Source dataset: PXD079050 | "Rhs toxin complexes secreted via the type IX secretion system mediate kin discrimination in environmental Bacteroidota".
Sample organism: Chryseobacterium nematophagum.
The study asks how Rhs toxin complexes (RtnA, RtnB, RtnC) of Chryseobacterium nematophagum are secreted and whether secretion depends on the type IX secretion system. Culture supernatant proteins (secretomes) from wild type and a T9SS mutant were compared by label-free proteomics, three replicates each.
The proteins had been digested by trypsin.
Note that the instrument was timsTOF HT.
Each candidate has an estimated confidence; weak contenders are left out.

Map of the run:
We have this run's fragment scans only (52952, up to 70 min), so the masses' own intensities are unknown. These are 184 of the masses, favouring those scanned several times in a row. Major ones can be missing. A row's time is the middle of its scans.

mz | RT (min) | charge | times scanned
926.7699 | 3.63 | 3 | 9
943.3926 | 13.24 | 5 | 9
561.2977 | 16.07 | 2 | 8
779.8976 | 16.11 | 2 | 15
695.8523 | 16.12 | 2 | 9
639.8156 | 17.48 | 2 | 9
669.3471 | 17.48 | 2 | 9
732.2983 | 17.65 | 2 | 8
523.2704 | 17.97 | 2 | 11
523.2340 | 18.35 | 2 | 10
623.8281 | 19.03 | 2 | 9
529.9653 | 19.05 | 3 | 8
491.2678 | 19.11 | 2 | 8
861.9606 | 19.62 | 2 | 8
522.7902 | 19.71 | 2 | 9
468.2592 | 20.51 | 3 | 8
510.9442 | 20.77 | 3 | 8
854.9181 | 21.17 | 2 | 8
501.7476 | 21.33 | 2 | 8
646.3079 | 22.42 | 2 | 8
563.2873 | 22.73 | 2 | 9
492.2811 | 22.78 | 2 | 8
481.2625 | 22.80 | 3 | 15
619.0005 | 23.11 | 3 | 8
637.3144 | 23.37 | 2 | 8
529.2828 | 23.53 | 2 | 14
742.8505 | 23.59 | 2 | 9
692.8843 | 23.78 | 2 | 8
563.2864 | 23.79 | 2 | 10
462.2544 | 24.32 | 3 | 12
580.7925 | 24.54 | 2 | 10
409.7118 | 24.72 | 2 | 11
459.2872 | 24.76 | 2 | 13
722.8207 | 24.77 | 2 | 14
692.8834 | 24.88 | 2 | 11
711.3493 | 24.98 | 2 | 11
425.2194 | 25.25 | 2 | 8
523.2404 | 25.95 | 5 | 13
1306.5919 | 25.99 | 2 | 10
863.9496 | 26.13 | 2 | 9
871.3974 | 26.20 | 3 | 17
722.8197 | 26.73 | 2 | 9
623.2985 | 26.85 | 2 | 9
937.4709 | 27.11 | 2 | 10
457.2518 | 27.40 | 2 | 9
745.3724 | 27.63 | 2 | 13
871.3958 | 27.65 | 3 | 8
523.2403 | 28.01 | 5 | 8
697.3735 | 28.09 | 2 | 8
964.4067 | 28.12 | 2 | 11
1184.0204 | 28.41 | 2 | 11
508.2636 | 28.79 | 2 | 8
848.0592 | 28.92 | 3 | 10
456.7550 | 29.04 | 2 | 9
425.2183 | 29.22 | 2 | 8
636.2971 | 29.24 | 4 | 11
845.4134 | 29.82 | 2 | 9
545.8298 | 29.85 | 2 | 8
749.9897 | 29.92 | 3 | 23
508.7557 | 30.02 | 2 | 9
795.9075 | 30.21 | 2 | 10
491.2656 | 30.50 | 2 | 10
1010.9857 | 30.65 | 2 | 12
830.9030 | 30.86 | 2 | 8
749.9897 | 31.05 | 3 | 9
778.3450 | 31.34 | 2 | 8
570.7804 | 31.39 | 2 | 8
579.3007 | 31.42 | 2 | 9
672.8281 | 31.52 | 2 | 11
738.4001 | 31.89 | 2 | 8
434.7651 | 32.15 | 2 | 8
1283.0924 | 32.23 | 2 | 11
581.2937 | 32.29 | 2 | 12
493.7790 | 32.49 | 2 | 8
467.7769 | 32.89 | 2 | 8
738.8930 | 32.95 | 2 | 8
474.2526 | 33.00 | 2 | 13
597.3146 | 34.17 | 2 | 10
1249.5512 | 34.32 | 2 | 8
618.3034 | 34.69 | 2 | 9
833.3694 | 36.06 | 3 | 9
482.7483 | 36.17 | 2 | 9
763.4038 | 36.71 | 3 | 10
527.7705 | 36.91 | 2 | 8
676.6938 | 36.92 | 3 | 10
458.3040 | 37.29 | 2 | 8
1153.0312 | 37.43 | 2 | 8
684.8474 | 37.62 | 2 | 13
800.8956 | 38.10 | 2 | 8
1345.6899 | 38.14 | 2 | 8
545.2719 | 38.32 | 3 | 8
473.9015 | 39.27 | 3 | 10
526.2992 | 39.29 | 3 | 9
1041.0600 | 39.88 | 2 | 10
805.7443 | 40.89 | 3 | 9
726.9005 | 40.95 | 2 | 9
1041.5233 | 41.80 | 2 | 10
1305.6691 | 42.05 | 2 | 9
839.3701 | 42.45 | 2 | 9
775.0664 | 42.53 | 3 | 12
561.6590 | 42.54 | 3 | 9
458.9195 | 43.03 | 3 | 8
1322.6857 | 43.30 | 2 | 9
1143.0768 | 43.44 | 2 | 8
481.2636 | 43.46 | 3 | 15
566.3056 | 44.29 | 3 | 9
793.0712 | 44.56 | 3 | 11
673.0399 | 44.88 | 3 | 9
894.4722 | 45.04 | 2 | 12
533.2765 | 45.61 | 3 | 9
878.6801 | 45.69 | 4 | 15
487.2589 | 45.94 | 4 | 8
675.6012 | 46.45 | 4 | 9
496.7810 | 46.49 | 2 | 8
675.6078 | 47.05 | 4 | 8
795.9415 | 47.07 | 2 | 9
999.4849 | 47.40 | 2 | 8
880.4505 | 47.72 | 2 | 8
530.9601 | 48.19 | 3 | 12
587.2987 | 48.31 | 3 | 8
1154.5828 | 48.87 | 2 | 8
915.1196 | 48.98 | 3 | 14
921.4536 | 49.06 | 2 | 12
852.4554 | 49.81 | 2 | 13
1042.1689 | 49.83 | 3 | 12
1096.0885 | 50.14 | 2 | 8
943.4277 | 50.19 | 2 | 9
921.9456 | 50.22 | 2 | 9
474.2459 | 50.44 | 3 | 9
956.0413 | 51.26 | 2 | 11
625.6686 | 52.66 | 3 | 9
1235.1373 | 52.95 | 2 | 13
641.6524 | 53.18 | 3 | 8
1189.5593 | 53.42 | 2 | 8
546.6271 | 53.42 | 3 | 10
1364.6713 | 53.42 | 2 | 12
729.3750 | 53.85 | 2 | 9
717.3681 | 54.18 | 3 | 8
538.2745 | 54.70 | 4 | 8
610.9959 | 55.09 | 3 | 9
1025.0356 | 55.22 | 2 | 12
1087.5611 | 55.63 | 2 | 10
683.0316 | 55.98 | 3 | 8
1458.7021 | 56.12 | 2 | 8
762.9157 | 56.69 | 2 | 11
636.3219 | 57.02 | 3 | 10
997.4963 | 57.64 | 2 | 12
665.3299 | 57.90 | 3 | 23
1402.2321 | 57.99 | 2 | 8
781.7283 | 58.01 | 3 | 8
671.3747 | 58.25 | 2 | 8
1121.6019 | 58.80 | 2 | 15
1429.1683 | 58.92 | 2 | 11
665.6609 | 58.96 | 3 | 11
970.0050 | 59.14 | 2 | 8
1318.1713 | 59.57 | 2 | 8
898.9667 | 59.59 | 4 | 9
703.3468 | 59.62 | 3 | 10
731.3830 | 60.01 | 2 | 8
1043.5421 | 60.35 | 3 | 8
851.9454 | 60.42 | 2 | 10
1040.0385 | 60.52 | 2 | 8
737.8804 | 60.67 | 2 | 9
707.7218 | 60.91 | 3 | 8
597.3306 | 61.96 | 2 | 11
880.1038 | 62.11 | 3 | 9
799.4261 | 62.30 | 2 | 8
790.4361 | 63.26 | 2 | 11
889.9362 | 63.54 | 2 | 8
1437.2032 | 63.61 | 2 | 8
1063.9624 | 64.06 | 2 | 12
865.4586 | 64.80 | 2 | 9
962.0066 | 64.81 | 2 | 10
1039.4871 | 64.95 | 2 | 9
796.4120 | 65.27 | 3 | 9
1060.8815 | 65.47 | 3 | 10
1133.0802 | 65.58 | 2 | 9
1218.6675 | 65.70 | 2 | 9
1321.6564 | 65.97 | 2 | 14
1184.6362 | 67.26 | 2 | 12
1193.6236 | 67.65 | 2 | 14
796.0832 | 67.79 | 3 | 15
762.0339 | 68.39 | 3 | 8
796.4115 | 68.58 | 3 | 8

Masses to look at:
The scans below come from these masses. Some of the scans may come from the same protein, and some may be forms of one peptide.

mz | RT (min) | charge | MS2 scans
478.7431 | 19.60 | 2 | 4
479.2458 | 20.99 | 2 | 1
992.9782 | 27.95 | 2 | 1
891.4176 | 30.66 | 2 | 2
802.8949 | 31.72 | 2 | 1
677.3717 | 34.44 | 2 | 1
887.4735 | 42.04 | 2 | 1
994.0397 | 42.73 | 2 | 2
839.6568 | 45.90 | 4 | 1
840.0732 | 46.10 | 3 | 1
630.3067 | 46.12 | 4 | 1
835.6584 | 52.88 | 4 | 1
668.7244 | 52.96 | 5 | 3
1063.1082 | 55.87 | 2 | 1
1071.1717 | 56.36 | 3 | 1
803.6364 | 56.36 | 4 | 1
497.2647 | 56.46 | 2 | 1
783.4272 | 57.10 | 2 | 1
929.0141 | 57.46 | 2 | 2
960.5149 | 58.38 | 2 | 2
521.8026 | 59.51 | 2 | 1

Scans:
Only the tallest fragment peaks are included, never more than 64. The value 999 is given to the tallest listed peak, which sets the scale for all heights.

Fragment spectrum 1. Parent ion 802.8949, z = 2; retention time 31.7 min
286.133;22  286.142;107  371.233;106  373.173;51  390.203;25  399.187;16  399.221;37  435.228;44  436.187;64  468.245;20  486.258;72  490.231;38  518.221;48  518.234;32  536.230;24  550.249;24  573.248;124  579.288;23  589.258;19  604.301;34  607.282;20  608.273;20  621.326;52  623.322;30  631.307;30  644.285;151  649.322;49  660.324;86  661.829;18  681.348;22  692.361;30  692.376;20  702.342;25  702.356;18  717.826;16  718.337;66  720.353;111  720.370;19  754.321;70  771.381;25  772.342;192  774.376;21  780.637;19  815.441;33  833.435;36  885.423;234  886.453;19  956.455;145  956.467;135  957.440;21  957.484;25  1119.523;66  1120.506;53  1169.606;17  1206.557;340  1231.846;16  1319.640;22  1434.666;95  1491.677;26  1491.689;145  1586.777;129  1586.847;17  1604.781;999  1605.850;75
Interpretation: IGDISYAIQAHC(cam)EK
Match confidence: 99%
Other contenders: none
Ions assigned:
b3: 286.14
GDIS internal: 373.17
b4: 399.22
y3: 436.19
b5-H2O: 468.25
b5: 486.26
y4: 573.25
a6: 621.33
b6-H2O: 631.31
y5: 644.29
b6: 649.32
y11++: 660.32
a7: 692.36
b7-H2O: 702.34
y12++: 717.83
b7: 720.35
y6-H2O: 754.32
y6: 772.34
b8-H2O: 815.44
b8: 833.44
y7: 885.42
y8: 956.47
y9: 1119.52
b11: 1169.61
y10: 1206.56
y11: 1319.64
y12: 1434.67
y13: 1491.69
precursor: 1604.78

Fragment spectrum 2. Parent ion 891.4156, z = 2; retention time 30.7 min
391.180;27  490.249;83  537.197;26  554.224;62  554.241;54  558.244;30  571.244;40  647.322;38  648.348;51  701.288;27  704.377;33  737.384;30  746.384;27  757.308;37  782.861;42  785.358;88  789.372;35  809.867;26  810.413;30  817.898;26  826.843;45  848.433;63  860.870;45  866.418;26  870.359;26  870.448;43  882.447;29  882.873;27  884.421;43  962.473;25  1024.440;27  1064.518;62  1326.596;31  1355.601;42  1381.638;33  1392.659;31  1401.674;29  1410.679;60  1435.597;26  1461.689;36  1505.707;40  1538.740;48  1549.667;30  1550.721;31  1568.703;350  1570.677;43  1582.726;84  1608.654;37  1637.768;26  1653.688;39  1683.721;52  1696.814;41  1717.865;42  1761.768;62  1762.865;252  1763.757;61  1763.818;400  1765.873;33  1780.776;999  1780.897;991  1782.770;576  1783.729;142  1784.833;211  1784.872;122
Interpretation: QAQQDFSEGSTIVEDK
Match confidence: 90%
Other contenders: none
Ions assigned:
y3: 391.18
y4: 490.25
b5-NH3: 554.22
b5: 571.24
b6-NH3: 701.29
y6: 704.38
y14-H2O++: 782.86
y8: 848.43
y10: 1064.52
y12: 1326.60
y14: 1582.73

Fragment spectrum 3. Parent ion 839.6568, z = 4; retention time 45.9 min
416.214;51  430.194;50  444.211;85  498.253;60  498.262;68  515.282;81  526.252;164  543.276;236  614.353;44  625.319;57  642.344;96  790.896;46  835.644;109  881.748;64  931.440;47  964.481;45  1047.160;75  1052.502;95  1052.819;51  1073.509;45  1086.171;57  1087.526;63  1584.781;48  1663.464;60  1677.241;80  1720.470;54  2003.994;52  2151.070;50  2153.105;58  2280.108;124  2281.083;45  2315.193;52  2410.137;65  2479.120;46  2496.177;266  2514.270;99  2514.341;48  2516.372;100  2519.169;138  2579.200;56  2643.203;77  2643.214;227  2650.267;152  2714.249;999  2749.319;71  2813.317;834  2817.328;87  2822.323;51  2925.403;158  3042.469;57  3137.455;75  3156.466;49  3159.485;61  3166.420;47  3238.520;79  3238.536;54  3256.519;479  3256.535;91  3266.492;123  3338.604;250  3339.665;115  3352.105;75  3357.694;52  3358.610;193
Interpretation: VTDNLVAM(ox)SEEFNHGIKDFDLNDDTMLKK
Match confidence: 90%
Other contenders: none
Ions assigned:
b4: 430.19
TDNL internal: 444.21
a5: 515.28
b5-NH3: 526.25
b5: 543.28
a6: 614.35
b6-NH3: 625.32
b6: 642.34
y22+++: 881.75
y8: 964.48
y27+++: 1052.50
b19-H2O++: 1073.51
y28+++: 1086.17
y17: 2003.99
y18: 2151.07
y19: 2280.11
y21-NH3: 2479.12
y21: 2496.18
y22-CH4SO: 2579.20
y22: 2643.20
y23-CH4SO: 2650.27
y23: 2714.25
y24-CH4SO: 2749.32
y24: 2813.32
y27-H2O: 3137.46
y28-H2O: 3238.52
y28: 3256.52

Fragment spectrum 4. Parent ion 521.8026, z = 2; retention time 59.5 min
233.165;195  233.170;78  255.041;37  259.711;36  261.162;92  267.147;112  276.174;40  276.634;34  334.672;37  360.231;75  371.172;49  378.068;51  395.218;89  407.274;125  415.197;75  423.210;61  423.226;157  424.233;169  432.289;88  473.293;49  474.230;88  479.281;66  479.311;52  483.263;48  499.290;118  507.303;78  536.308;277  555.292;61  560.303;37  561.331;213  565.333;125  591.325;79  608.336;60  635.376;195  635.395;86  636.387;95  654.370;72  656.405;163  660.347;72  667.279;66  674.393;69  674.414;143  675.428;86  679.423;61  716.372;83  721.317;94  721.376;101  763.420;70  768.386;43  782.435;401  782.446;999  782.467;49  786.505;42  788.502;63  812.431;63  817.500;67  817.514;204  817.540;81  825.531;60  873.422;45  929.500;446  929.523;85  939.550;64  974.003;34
Interpretation: IFFVLFEK
Match confidence: 99%
Other contenders: none
Ions assigned:
a2: 233.17
b2: 261.16
FVL internal: 360.23
y3: 423.23
b4: 507.30
y4: 536.31
y5: 635.38
y6: 782.45
y7: 929.52

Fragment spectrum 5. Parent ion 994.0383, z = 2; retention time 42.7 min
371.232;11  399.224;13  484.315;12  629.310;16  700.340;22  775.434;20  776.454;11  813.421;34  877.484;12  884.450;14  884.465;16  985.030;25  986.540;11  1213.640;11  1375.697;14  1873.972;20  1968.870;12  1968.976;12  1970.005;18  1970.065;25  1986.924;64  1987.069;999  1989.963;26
Interpretation: IKEIQYTNLALAQYYR
Match confidence: 90%
Other contenders: none
Ions assigned:
b3: 371.23
b4: 484.32
y4: 629.31
y5: 700.34
b6: 775.43
y6: 813.42
y7: 884.47
precursor-H2O++: 985.03
y11: 1375.70
y15: 1873.97
precursor: 1987.07

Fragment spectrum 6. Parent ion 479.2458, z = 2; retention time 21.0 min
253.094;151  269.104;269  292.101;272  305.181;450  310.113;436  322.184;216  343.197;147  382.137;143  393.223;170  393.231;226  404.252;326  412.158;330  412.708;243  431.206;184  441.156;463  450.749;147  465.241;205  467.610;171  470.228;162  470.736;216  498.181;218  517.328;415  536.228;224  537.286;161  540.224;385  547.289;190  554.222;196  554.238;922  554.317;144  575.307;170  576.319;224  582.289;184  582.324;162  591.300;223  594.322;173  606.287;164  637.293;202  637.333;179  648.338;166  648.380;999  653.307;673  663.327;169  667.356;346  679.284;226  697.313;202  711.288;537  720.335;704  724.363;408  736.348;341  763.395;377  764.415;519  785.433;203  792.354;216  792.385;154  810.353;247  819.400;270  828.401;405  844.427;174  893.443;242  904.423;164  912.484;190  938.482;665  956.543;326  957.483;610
Interpretation: GDHMLVTGK
Match confidence: 99%
Other contenders: none
Ions assigned:
b3-H2O: 292.10
y3: 305.18
b3: 310.11
y7++: 393.22
y4: 404.25
b4: 441.16
precursor-NH3++: 470.74
y5: 517.33
b5-H2O: 536.23
b5: 554.24
y6: 648.38
b6: 653.31
b7-H2O: 736.35
y7: 785.43
precursor: 957.48

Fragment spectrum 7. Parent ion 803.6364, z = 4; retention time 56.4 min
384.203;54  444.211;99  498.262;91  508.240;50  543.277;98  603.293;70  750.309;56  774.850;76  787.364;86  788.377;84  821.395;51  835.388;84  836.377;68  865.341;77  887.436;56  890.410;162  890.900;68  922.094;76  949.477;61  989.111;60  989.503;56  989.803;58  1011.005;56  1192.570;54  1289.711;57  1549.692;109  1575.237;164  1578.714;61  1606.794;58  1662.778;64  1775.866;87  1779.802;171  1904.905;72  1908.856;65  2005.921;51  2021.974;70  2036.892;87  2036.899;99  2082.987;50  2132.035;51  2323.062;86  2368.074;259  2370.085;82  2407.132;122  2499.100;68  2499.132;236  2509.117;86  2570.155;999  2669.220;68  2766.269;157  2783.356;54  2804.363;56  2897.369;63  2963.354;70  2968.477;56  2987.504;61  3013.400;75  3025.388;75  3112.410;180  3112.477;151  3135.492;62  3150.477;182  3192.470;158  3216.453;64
Compared with scan 3, this peptide measures about 144.08 Da lighter. The peaks in common include that scan's b5. Shifted by that mass: scan 3's y22 to 2499.13 (y21 here), y23 to 2570.16 (y22 here), y24 to 2669.22 (y23 here), y28 to 3112.41 (y27 here).
Interpretation: VTDNLVAMSEEFNHGIKDFDLNDDTMLK
Match confidence: 90%
Other contenders: none
Ions assigned:
TDNL internal: 444.21
b5: 543.28
y7: 836.38
y23+++: 890.41
y17-NH3: 2005.92
y20: 2368.07
y21: 2499.13
y22: 2570.16
y23: 2669.22
y27: 3112.41

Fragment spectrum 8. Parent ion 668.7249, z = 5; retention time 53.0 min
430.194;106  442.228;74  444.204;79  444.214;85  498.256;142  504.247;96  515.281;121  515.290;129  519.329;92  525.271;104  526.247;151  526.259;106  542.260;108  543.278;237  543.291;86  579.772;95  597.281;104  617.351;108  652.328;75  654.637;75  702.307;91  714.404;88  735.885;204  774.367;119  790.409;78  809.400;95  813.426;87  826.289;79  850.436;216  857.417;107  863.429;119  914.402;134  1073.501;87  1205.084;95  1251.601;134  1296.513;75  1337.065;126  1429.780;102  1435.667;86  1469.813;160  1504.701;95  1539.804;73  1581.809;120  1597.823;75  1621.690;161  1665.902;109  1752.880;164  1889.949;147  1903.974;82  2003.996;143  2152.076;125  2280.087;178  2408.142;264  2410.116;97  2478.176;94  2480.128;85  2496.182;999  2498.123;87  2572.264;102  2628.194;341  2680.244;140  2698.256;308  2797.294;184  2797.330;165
Relative to scan 3, this peptide measures about 16.01 Da lighter. Recurring here: scan 3's b4, b5, y17, y19 and y21. Moved by the same mass: scan 3's y23 to 2698.26, y24 to 2797.33.
Interpretation: VTDNLVAMSEEFNHGIKDFDLNDDTMLKK
Match confidence: 90%
Other contenders: none
Ions assigned:
b4: 430.19
DNLV internal: 442.23
a5: 515.28
y4: 519.33
b5-H2O: 525.27
b5-NH3: 526.25
b5: 543.28
y7: 850.44
y20++: 1205.08
y15: 1752.88
y16: 1889.95
y17: 2004.00
y19: 2280.09
y21-H2O: 2478.18
y21: 2496.18
y23-H2O: 2680.24
y23: 2698.26
y24: 2797.33

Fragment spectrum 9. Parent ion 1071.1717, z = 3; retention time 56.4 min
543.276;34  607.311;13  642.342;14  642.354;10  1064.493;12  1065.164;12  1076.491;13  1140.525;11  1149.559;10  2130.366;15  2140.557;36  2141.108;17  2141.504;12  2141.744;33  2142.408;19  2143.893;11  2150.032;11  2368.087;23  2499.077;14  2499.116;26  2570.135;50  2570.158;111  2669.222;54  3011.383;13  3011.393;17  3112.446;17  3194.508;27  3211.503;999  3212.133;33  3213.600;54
The same neutral mass as scan 7, in a different charge state and at about the same time. The peaks in common include scan 7's b5, y20, y21, y22, y23 and y27.
Interpretation: VTDNLVAMSEEFNHGIKDFDLNDDTMLK
Match confidence: 90%
Other contenders: none
Ions assigned:
b5: 543.28
y5: 607.31
b6: 642.34
y9: 1064.49
precursor-H2O+++: 1065.16
y20: 2368.09
y21: 2499.12
y22: 2570.16
y23: 2669.22
y26: 3011.38
y27: 3112.45
precursor: 3211.50

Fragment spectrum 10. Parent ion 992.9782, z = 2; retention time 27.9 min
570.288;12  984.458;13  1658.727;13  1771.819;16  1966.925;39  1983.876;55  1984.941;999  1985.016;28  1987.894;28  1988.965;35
Interpretation: NVIQDKDFETNSQYQR
Match confidence: 60%
Other contenders: none
Ions assigned:
b5: 570.29
precursor-NH3++: 984.46
y13: 1658.73
y14: 1771.82
precursor: 1984.94

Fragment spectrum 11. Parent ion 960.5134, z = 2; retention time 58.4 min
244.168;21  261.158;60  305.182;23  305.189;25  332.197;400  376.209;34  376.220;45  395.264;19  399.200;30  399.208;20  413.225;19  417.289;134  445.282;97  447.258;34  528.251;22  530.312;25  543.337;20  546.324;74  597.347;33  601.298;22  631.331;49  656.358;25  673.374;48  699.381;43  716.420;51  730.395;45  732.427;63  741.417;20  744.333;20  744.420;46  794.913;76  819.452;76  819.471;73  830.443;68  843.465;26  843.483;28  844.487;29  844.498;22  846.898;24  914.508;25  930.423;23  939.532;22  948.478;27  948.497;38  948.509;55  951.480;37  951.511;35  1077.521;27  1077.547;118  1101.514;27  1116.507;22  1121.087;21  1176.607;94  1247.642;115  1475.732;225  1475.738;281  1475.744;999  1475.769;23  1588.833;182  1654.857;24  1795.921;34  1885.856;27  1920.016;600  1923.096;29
Interpretation: LFALPMAVEESSVVAAASK
Match confidence: 99%
Other contenders: none
Ions assigned:
b2: 261.16
y3: 305.18
b3: 332.20
y4: 376.22
PMAV internal: 399.21
ALPM internal: 413.23
a4: 417.29
b4: 445.28
y5: 447.26
PMAVE internal: 528.25
y6: 546.32
b6: 673.37
a7: 716.42
y8: 732.43
b7: 744.42
y16++: 794.91
y9: 819.45
y17++: 830.44
b8: 843.48
b8 isotope: 844.49
y10: 948.50
precursor-H2O++: 951.51
y11: 1077.55
y12: 1176.61
y13: 1247.64
y15: 1475.74
y16: 1588.83
precursor: 1920.02

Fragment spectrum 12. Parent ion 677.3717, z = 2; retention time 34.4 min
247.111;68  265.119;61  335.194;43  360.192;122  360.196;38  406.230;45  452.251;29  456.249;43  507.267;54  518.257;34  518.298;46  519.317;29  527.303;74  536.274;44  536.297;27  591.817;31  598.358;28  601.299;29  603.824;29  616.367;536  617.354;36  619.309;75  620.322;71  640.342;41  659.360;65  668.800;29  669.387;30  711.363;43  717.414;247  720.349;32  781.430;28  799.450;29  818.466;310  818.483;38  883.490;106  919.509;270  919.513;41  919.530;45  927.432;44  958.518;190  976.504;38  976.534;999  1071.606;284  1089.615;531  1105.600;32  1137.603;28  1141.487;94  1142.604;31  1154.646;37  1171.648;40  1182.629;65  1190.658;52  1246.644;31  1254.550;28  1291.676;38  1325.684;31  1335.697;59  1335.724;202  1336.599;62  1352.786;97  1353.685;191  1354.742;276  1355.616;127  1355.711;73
Interpretation: YTLGTTTPLASTK
Match confidence: 99%
Other contenders: none
Ions assigned:
b2-H2O: 247.11
b2: 265.12
y3: 335.19
b3-H2O: 360.19
y4: 406.23
b5-H2O: 518.26
y5: 519.32
b5: 536.27
y6-H2O: 598.36
y6: 616.37
b6-H2O: 619.31
y7: 717.41
b7-H2O: 720.35
y8: 818.47
y9: 919.51
y10-H2O: 958.52
y10: 976.53
y11-H2O: 1071.61
y11: 1089.62
y12: 1190.66

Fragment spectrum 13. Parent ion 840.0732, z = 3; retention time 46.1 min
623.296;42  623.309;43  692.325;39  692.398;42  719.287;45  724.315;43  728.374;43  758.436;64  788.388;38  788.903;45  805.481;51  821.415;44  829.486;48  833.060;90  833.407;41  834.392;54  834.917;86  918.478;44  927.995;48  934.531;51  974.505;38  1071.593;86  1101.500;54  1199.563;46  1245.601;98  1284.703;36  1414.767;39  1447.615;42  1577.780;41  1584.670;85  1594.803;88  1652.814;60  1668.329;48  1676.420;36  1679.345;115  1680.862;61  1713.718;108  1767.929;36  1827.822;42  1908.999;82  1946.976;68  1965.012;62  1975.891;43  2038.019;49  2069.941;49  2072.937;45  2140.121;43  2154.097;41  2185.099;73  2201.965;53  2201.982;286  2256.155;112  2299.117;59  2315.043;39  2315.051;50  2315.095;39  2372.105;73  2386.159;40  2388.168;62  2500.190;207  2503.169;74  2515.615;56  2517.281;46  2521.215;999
Interpretation: MSDFEHKNDELTHEIFVELGK
Match confidence: 99%
Other contenders: none
Ions assigned:
y6: 692.40
b12++: 724.32
y7: 805.48
precursor-NH3+++: 834.39
y8: 934.53
y9: 1071.59
b18++: 1101.50
y12: 1414.77
b12: 1447.62
b13: 1584.67
b14: 1713.72
y16: 1909.00
y17: 2038.02
b17: 2072.94
y18: 2185.10
b18: 2201.98
b19: 2315.05
b20: 2372.11

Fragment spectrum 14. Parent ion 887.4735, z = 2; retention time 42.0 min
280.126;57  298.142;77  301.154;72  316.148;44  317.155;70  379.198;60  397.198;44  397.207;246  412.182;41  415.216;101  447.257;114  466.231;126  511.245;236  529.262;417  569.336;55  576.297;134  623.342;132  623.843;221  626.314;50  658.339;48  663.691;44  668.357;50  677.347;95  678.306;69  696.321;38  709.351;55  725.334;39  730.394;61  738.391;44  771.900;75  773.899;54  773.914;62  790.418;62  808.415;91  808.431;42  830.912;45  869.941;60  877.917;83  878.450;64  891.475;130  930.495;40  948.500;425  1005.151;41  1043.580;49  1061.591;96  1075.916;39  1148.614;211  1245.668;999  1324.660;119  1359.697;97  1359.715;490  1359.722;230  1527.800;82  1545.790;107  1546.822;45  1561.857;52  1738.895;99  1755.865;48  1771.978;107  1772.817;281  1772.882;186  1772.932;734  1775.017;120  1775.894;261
Interpretation: no confident match

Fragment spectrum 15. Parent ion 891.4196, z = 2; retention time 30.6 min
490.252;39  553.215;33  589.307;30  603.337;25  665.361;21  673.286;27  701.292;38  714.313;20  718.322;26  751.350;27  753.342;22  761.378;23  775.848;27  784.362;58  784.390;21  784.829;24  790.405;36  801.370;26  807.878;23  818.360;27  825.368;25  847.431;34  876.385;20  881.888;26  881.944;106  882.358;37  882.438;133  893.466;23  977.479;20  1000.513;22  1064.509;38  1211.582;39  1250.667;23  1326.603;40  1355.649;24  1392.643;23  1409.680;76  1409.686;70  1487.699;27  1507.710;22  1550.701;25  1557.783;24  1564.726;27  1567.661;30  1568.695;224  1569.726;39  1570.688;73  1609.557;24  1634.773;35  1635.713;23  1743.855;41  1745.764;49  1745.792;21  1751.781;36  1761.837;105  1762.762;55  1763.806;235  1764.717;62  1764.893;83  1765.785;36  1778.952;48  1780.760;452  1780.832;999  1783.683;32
The same precursor as scan 2 and at about the same time. The peaks in common include that scan's y4, y10 and y12.
Interpretation: QAQQDFSEGSTIVEDK
Match confidence: 90%
Other contenders: none
Ions assigned:
y4: 490.25
y5: 603.34
b6-NH3: 701.29
b6: 718.32
y9: 977.48
y10: 1064.51
y11: 1211.58
y12: 1326.60
y14-H2O: 1564.73
b15: 1635.71

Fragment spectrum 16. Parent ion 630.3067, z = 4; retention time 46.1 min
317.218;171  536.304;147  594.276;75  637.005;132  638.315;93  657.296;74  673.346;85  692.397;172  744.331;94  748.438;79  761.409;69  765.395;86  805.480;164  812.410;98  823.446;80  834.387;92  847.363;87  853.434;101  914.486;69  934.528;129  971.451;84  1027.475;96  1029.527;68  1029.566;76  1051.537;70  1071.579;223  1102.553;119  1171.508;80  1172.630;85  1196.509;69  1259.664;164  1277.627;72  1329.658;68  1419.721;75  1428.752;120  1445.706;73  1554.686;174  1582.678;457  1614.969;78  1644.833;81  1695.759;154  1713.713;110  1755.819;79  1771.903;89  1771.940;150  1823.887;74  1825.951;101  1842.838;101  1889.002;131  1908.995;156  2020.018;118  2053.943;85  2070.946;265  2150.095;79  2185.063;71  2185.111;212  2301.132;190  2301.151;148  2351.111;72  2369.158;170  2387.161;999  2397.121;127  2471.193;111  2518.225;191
Same neutral mass as scan 13, in a different charge state and at about the same time. The peaks in common include scan 13's b14, y6, y7, y8, y9, y16 and y18.
Interpretation: MSDFEHKNDELTHEIFVELGK
Match confidence: 99%
Other contenders: none
Ions assigned:
y3: 317.22
y9++: 536.30
y16+++: 637.01
y6: 692.40
y13++: 765.40
y7: 805.48
y8: 934.53
y9: 1071.58
y10: 1172.63
b14: 1713.71
y15: 1771.94
y16: 1909.00
y17-H2O: 2020.02
y18: 2185.11
y20-H2O: 2369.16
y20: 2387.16

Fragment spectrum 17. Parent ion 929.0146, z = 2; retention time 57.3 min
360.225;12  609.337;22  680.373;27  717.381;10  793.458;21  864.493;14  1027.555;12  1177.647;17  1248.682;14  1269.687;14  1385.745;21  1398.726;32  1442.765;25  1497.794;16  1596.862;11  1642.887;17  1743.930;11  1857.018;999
Interpretation: ITTVGHAIAYIEEVVNK
Match confidence: 99%
Other contenders: none
Ions assigned:
y3: 360.23
b6: 609.34
b7: 680.37
y6: 717.38
b8: 793.46
b9: 864.49
b10: 1027.56
y10: 1177.65
y11: 1248.68
b12: 1269.69
y12: 1385.75
b13: 1398.73
y13: 1442.77
b14: 1497.79
b15: 1596.86
y15: 1642.89
y16: 1743.93
precursor: 1857.02

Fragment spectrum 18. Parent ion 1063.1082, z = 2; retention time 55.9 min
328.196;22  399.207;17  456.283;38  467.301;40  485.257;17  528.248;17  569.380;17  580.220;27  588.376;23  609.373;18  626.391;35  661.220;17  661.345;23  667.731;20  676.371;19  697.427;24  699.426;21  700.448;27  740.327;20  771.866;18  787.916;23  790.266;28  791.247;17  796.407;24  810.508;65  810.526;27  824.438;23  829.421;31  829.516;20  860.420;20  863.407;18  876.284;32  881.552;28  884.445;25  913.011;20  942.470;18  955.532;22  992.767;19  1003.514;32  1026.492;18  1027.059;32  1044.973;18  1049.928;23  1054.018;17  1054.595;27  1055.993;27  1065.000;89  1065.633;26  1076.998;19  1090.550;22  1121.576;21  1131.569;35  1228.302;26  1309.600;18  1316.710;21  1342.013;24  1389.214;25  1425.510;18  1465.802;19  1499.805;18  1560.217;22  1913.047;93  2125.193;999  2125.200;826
Interpretation: VIKDGLAIAIEPMINLGTEK
Match confidence: 90%
Other contenders: none
Ions assigned:
b4: 456.28
b6-NH3: 609.37
b6: 626.39
y6: 661.35
b7: 697.43
b8: 810.51
b9: 881.55
precursor-NH3++: 1054.60
y10: 1131.57
y14: 1499.81
y18: 1913.05
precursor: 2125.20

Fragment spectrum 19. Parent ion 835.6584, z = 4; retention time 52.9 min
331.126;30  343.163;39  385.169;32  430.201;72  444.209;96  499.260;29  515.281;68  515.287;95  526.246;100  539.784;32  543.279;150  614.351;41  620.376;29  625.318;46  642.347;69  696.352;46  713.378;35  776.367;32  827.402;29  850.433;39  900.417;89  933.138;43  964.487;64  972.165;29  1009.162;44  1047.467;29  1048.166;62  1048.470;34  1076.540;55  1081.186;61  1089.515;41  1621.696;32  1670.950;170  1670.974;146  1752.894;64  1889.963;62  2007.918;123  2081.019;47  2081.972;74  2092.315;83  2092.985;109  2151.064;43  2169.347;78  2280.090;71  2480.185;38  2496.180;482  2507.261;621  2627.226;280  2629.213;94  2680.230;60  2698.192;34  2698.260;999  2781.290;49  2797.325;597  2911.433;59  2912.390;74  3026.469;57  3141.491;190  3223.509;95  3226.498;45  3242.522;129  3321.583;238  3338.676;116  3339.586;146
The same neutral mass as scan 8, at another charge and at about the same time. The peaks in common include that scan's b5, y7, y15, y16, y19, y21, y23 and y24.
Interpretation: VTDNLVAMSEEFNHGIKDFDLNDDTMLKK
Match confidence: 90%
Other contenders: none
Ions assigned:
TDN internal: 331.13
DNL internal: 343.16
b4: 430.20
TDNL internal: 444.21
a5: 515.28
b5-NH3: 526.25
b5: 543.28
a6: 614.35
y5: 620.38
b6-NH3: 625.32
b6: 642.35
b7-NH3: 696.35
b7: 713.38
b8-NH3: 827.40
y7: 850.43
y8: 964.49
y15: 1752.89
y16: 1889.96
y18: 2151.06
y19: 2280.09
y21: 2496.18
y22: 2627.23
y23-H2O: 2680.23
y23: 2698.26
y24: 2797.33
y28-NH3: 3223.51
precursor: 3339.59

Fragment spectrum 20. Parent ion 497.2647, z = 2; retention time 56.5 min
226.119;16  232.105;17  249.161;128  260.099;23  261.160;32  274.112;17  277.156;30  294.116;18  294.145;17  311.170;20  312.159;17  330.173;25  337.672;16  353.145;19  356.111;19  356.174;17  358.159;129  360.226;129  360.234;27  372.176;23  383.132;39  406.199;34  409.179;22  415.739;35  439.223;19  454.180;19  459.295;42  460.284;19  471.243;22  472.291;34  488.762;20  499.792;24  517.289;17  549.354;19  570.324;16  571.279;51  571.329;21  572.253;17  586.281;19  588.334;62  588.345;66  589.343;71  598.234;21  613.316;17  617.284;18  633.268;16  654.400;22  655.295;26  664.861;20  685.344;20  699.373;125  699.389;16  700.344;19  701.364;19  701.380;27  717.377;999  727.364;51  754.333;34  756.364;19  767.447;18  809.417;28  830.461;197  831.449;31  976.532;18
Interpretation: YIEEVVNK
Match confidence: 99%
Other contenders: none
Ions assigned:
a2: 249.16
y2: 261.16
b2: 277.16
EEV internal: 358.16
y3: 360.23
IEE internal: 372.18
b3: 406.20
y7++: 415.74
y4: 459.30
IEEV internal: 471.24
precursor-NH3++: 488.76
y5-H2O: 570.32
y5: 588.33
y6-H2O: 699.37
y6-NH3: 700.34
y6: 717.38
y7: 830.46

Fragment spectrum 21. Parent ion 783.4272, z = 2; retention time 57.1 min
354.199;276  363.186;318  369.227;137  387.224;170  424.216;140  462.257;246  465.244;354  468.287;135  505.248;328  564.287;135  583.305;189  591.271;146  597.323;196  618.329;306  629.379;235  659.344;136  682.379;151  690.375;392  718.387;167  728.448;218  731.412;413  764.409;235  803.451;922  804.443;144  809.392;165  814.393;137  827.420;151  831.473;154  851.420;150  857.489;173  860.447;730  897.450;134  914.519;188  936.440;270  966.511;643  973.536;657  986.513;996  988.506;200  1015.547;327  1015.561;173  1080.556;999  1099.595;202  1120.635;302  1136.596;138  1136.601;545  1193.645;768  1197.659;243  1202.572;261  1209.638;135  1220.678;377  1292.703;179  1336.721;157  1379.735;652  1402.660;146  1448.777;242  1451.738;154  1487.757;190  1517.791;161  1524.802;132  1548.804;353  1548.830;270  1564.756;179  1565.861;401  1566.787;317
Interpretation: VSSVLNYLEVVTDK
Match confidence: 99%
Other contenders: none
Ions assigned:
y3: 363.19
SSVL internal: 387.22
y4: 462.26
b5-H2O: 468.29
b6-NH3: 583.31
y10++: 597.32
y6: 690.38
y7: 803.45
y8: 966.51
b9-NH3: 988.51
y9: 1080.56
y10: 1193.65
y11: 1292.70
y12: 1379.74
y13-H2O: 1448.78
Probably mixed in: IDAQYLELIGDWK (2+, m/z 782.41): y6 731.41, y7 860.45, y8 973.54, y9 1136.60

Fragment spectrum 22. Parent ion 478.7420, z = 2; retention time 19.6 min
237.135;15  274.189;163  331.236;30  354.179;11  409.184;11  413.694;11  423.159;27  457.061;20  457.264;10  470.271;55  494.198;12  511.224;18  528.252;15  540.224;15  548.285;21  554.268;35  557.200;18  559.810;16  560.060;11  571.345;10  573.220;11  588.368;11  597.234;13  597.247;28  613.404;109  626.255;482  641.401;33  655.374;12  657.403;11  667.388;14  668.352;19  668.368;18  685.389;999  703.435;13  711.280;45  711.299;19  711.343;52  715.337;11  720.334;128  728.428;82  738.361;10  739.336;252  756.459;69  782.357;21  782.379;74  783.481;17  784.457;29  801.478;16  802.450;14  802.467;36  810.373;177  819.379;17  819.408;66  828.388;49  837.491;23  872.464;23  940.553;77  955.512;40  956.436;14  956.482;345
Interpretation: no confident match

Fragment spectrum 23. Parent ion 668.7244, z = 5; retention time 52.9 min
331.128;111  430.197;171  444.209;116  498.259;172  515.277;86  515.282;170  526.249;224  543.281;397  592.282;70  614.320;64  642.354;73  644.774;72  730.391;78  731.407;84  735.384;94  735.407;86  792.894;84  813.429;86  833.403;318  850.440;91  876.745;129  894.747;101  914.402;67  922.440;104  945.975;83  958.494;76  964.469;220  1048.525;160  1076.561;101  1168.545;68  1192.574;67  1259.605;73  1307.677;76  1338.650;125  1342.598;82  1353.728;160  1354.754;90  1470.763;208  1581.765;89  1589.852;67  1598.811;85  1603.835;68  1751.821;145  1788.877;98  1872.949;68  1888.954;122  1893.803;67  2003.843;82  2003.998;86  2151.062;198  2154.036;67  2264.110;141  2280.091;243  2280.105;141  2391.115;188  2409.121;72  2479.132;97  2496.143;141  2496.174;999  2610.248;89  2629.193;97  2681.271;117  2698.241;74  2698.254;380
Same precursor as scan 8 and at about the same time. The peaks in common include scan 8's b4, b5, y7, y17, y19, y21 and y23.
Interpretation: VTDNLVAMSEEFNHGIKDFDLNDDTMLKK
Match confidence: 90%
Other contenders: none
Ions assigned:
TDN internal: 331.13
b4: 430.20
TDNL internal: 444.21
a5: 515.28
b5-NH3: 526.25
b5: 543.28
b6: 642.35
y6: 735.41
y7-NH3: 833.40
y7: 850.44
y8: 964.47
y10: 1192.57
y16-NH3: 1872.95
y17: 2004.00
y18: 2151.06
y19: 2280.09
y20-H2O: 2391.12
y20: 2409.12
y21-NH3: 2479.13
y21: 2496.17
y23-NH3: 2681.27
y23: 2698.25

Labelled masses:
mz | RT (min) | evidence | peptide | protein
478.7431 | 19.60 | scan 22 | unknown | -
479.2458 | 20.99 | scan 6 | GDHMLVTGK | Glutamine cyclotransferase (A0A3M7LBY2)
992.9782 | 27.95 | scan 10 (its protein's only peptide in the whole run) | NVIQDKDFETNSQYQR (uncertain) | N-acetylmuramoyl-L-alanine amidase (A0A3M7L847), if the peptide is right (rests on one peptide)
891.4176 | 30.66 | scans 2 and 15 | QAQQDFSEGSTIVEDK | Glutamine cyclotransferase (A0A3M7LBY2)
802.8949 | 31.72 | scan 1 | IGDISYAIQAHC(cam)EK | map
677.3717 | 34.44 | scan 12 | YTLGTTTPLASTK | Glutamine cyclotransferase (A0A3M7LBY2)
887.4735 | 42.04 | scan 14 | unknown | -
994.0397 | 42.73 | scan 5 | IKEIQYTNLALAQYYR | Uncharacterized protein (A0A3M7LB91)
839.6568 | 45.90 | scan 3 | VTDNLVAM(ox)SEEFNHGIKDFDLNDDTMLKK | DUF47 domain-containing protein (A0A3M7LBC6)
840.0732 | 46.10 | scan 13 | MSDFEHKNDELTHEIFVELGK | DUF47 domain-containing protein (A0A3M7LBC6)
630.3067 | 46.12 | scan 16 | MSDFEHKNDELTHEIFVELGK | DUF47 domain-containing protein (A0A3M7LBC6)
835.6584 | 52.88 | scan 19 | VTDNLVAMSEEFNHGIKDFDLNDDTMLKK | DUF47 domain-containing protein (A0A3M7LBC6)
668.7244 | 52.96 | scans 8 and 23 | VTDNLVAMSEEFNHGIKDFDLNDDTMLKK | DUF47 domain-containing protein (A0A3M7LBC6)
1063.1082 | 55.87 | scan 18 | VIKDGLAIAIEPMINLGTEK | map
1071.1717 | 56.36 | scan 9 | VTDNLVAMSEEFNHGIKDFDLNDDTMLK | DUF47 domain-containing protein (A0A3M7LBC6)
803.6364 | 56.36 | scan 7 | VTDNLVAMSEEFNHGIKDFDLNDDTMLK | DUF47 domain-containing protein (A0A3M7LBC6)
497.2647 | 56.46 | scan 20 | YIEEVVNK | acpP
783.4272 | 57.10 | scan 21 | VSSVLNYLEVVTDK | DUF47 domain-containing protein (A0A3M7LBC6)
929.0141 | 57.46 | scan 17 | ITTVGHAIAYIEEVVNK | acpP
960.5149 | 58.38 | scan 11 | LFALPMAVEESSVVAAASK | 3-hydroxy-3-methylglutaryl coenzyme A reductase (A0A3M7L5U3)
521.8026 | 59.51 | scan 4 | IFFVLFEK | DUF47 domain-containing protein (A0A3M7LBC6)

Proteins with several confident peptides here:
- Scans 1 and 18: 2 peptides of Methionine aminopeptidase (map, A0A3M7LEL4). These scans cover residues 143-156 and 191-210 of its 269 residues.
- Scans 2, 6, 12 and 15: 3 peptides of Glutamine cyclotransferase (D1632_08895, A0A3M7LBY2). These scans cover residues 155-183 and 321-329 of its 341 residues.
- Scans 3, 4, 7, 8, 9, 13, 16, 19, 21 and 23: 5 peptides of DUF47 domain-containing protein (D1631_14760, A0A3M7LBC6). These scans cover residues 16-73 and 183-196 of its 212 residues.
- Scans 17 and 20: 2 peptides of Acyl carrier protein (acpP, A0A3M7TKA1). These scans cover residues 63-79 of its 79 residues.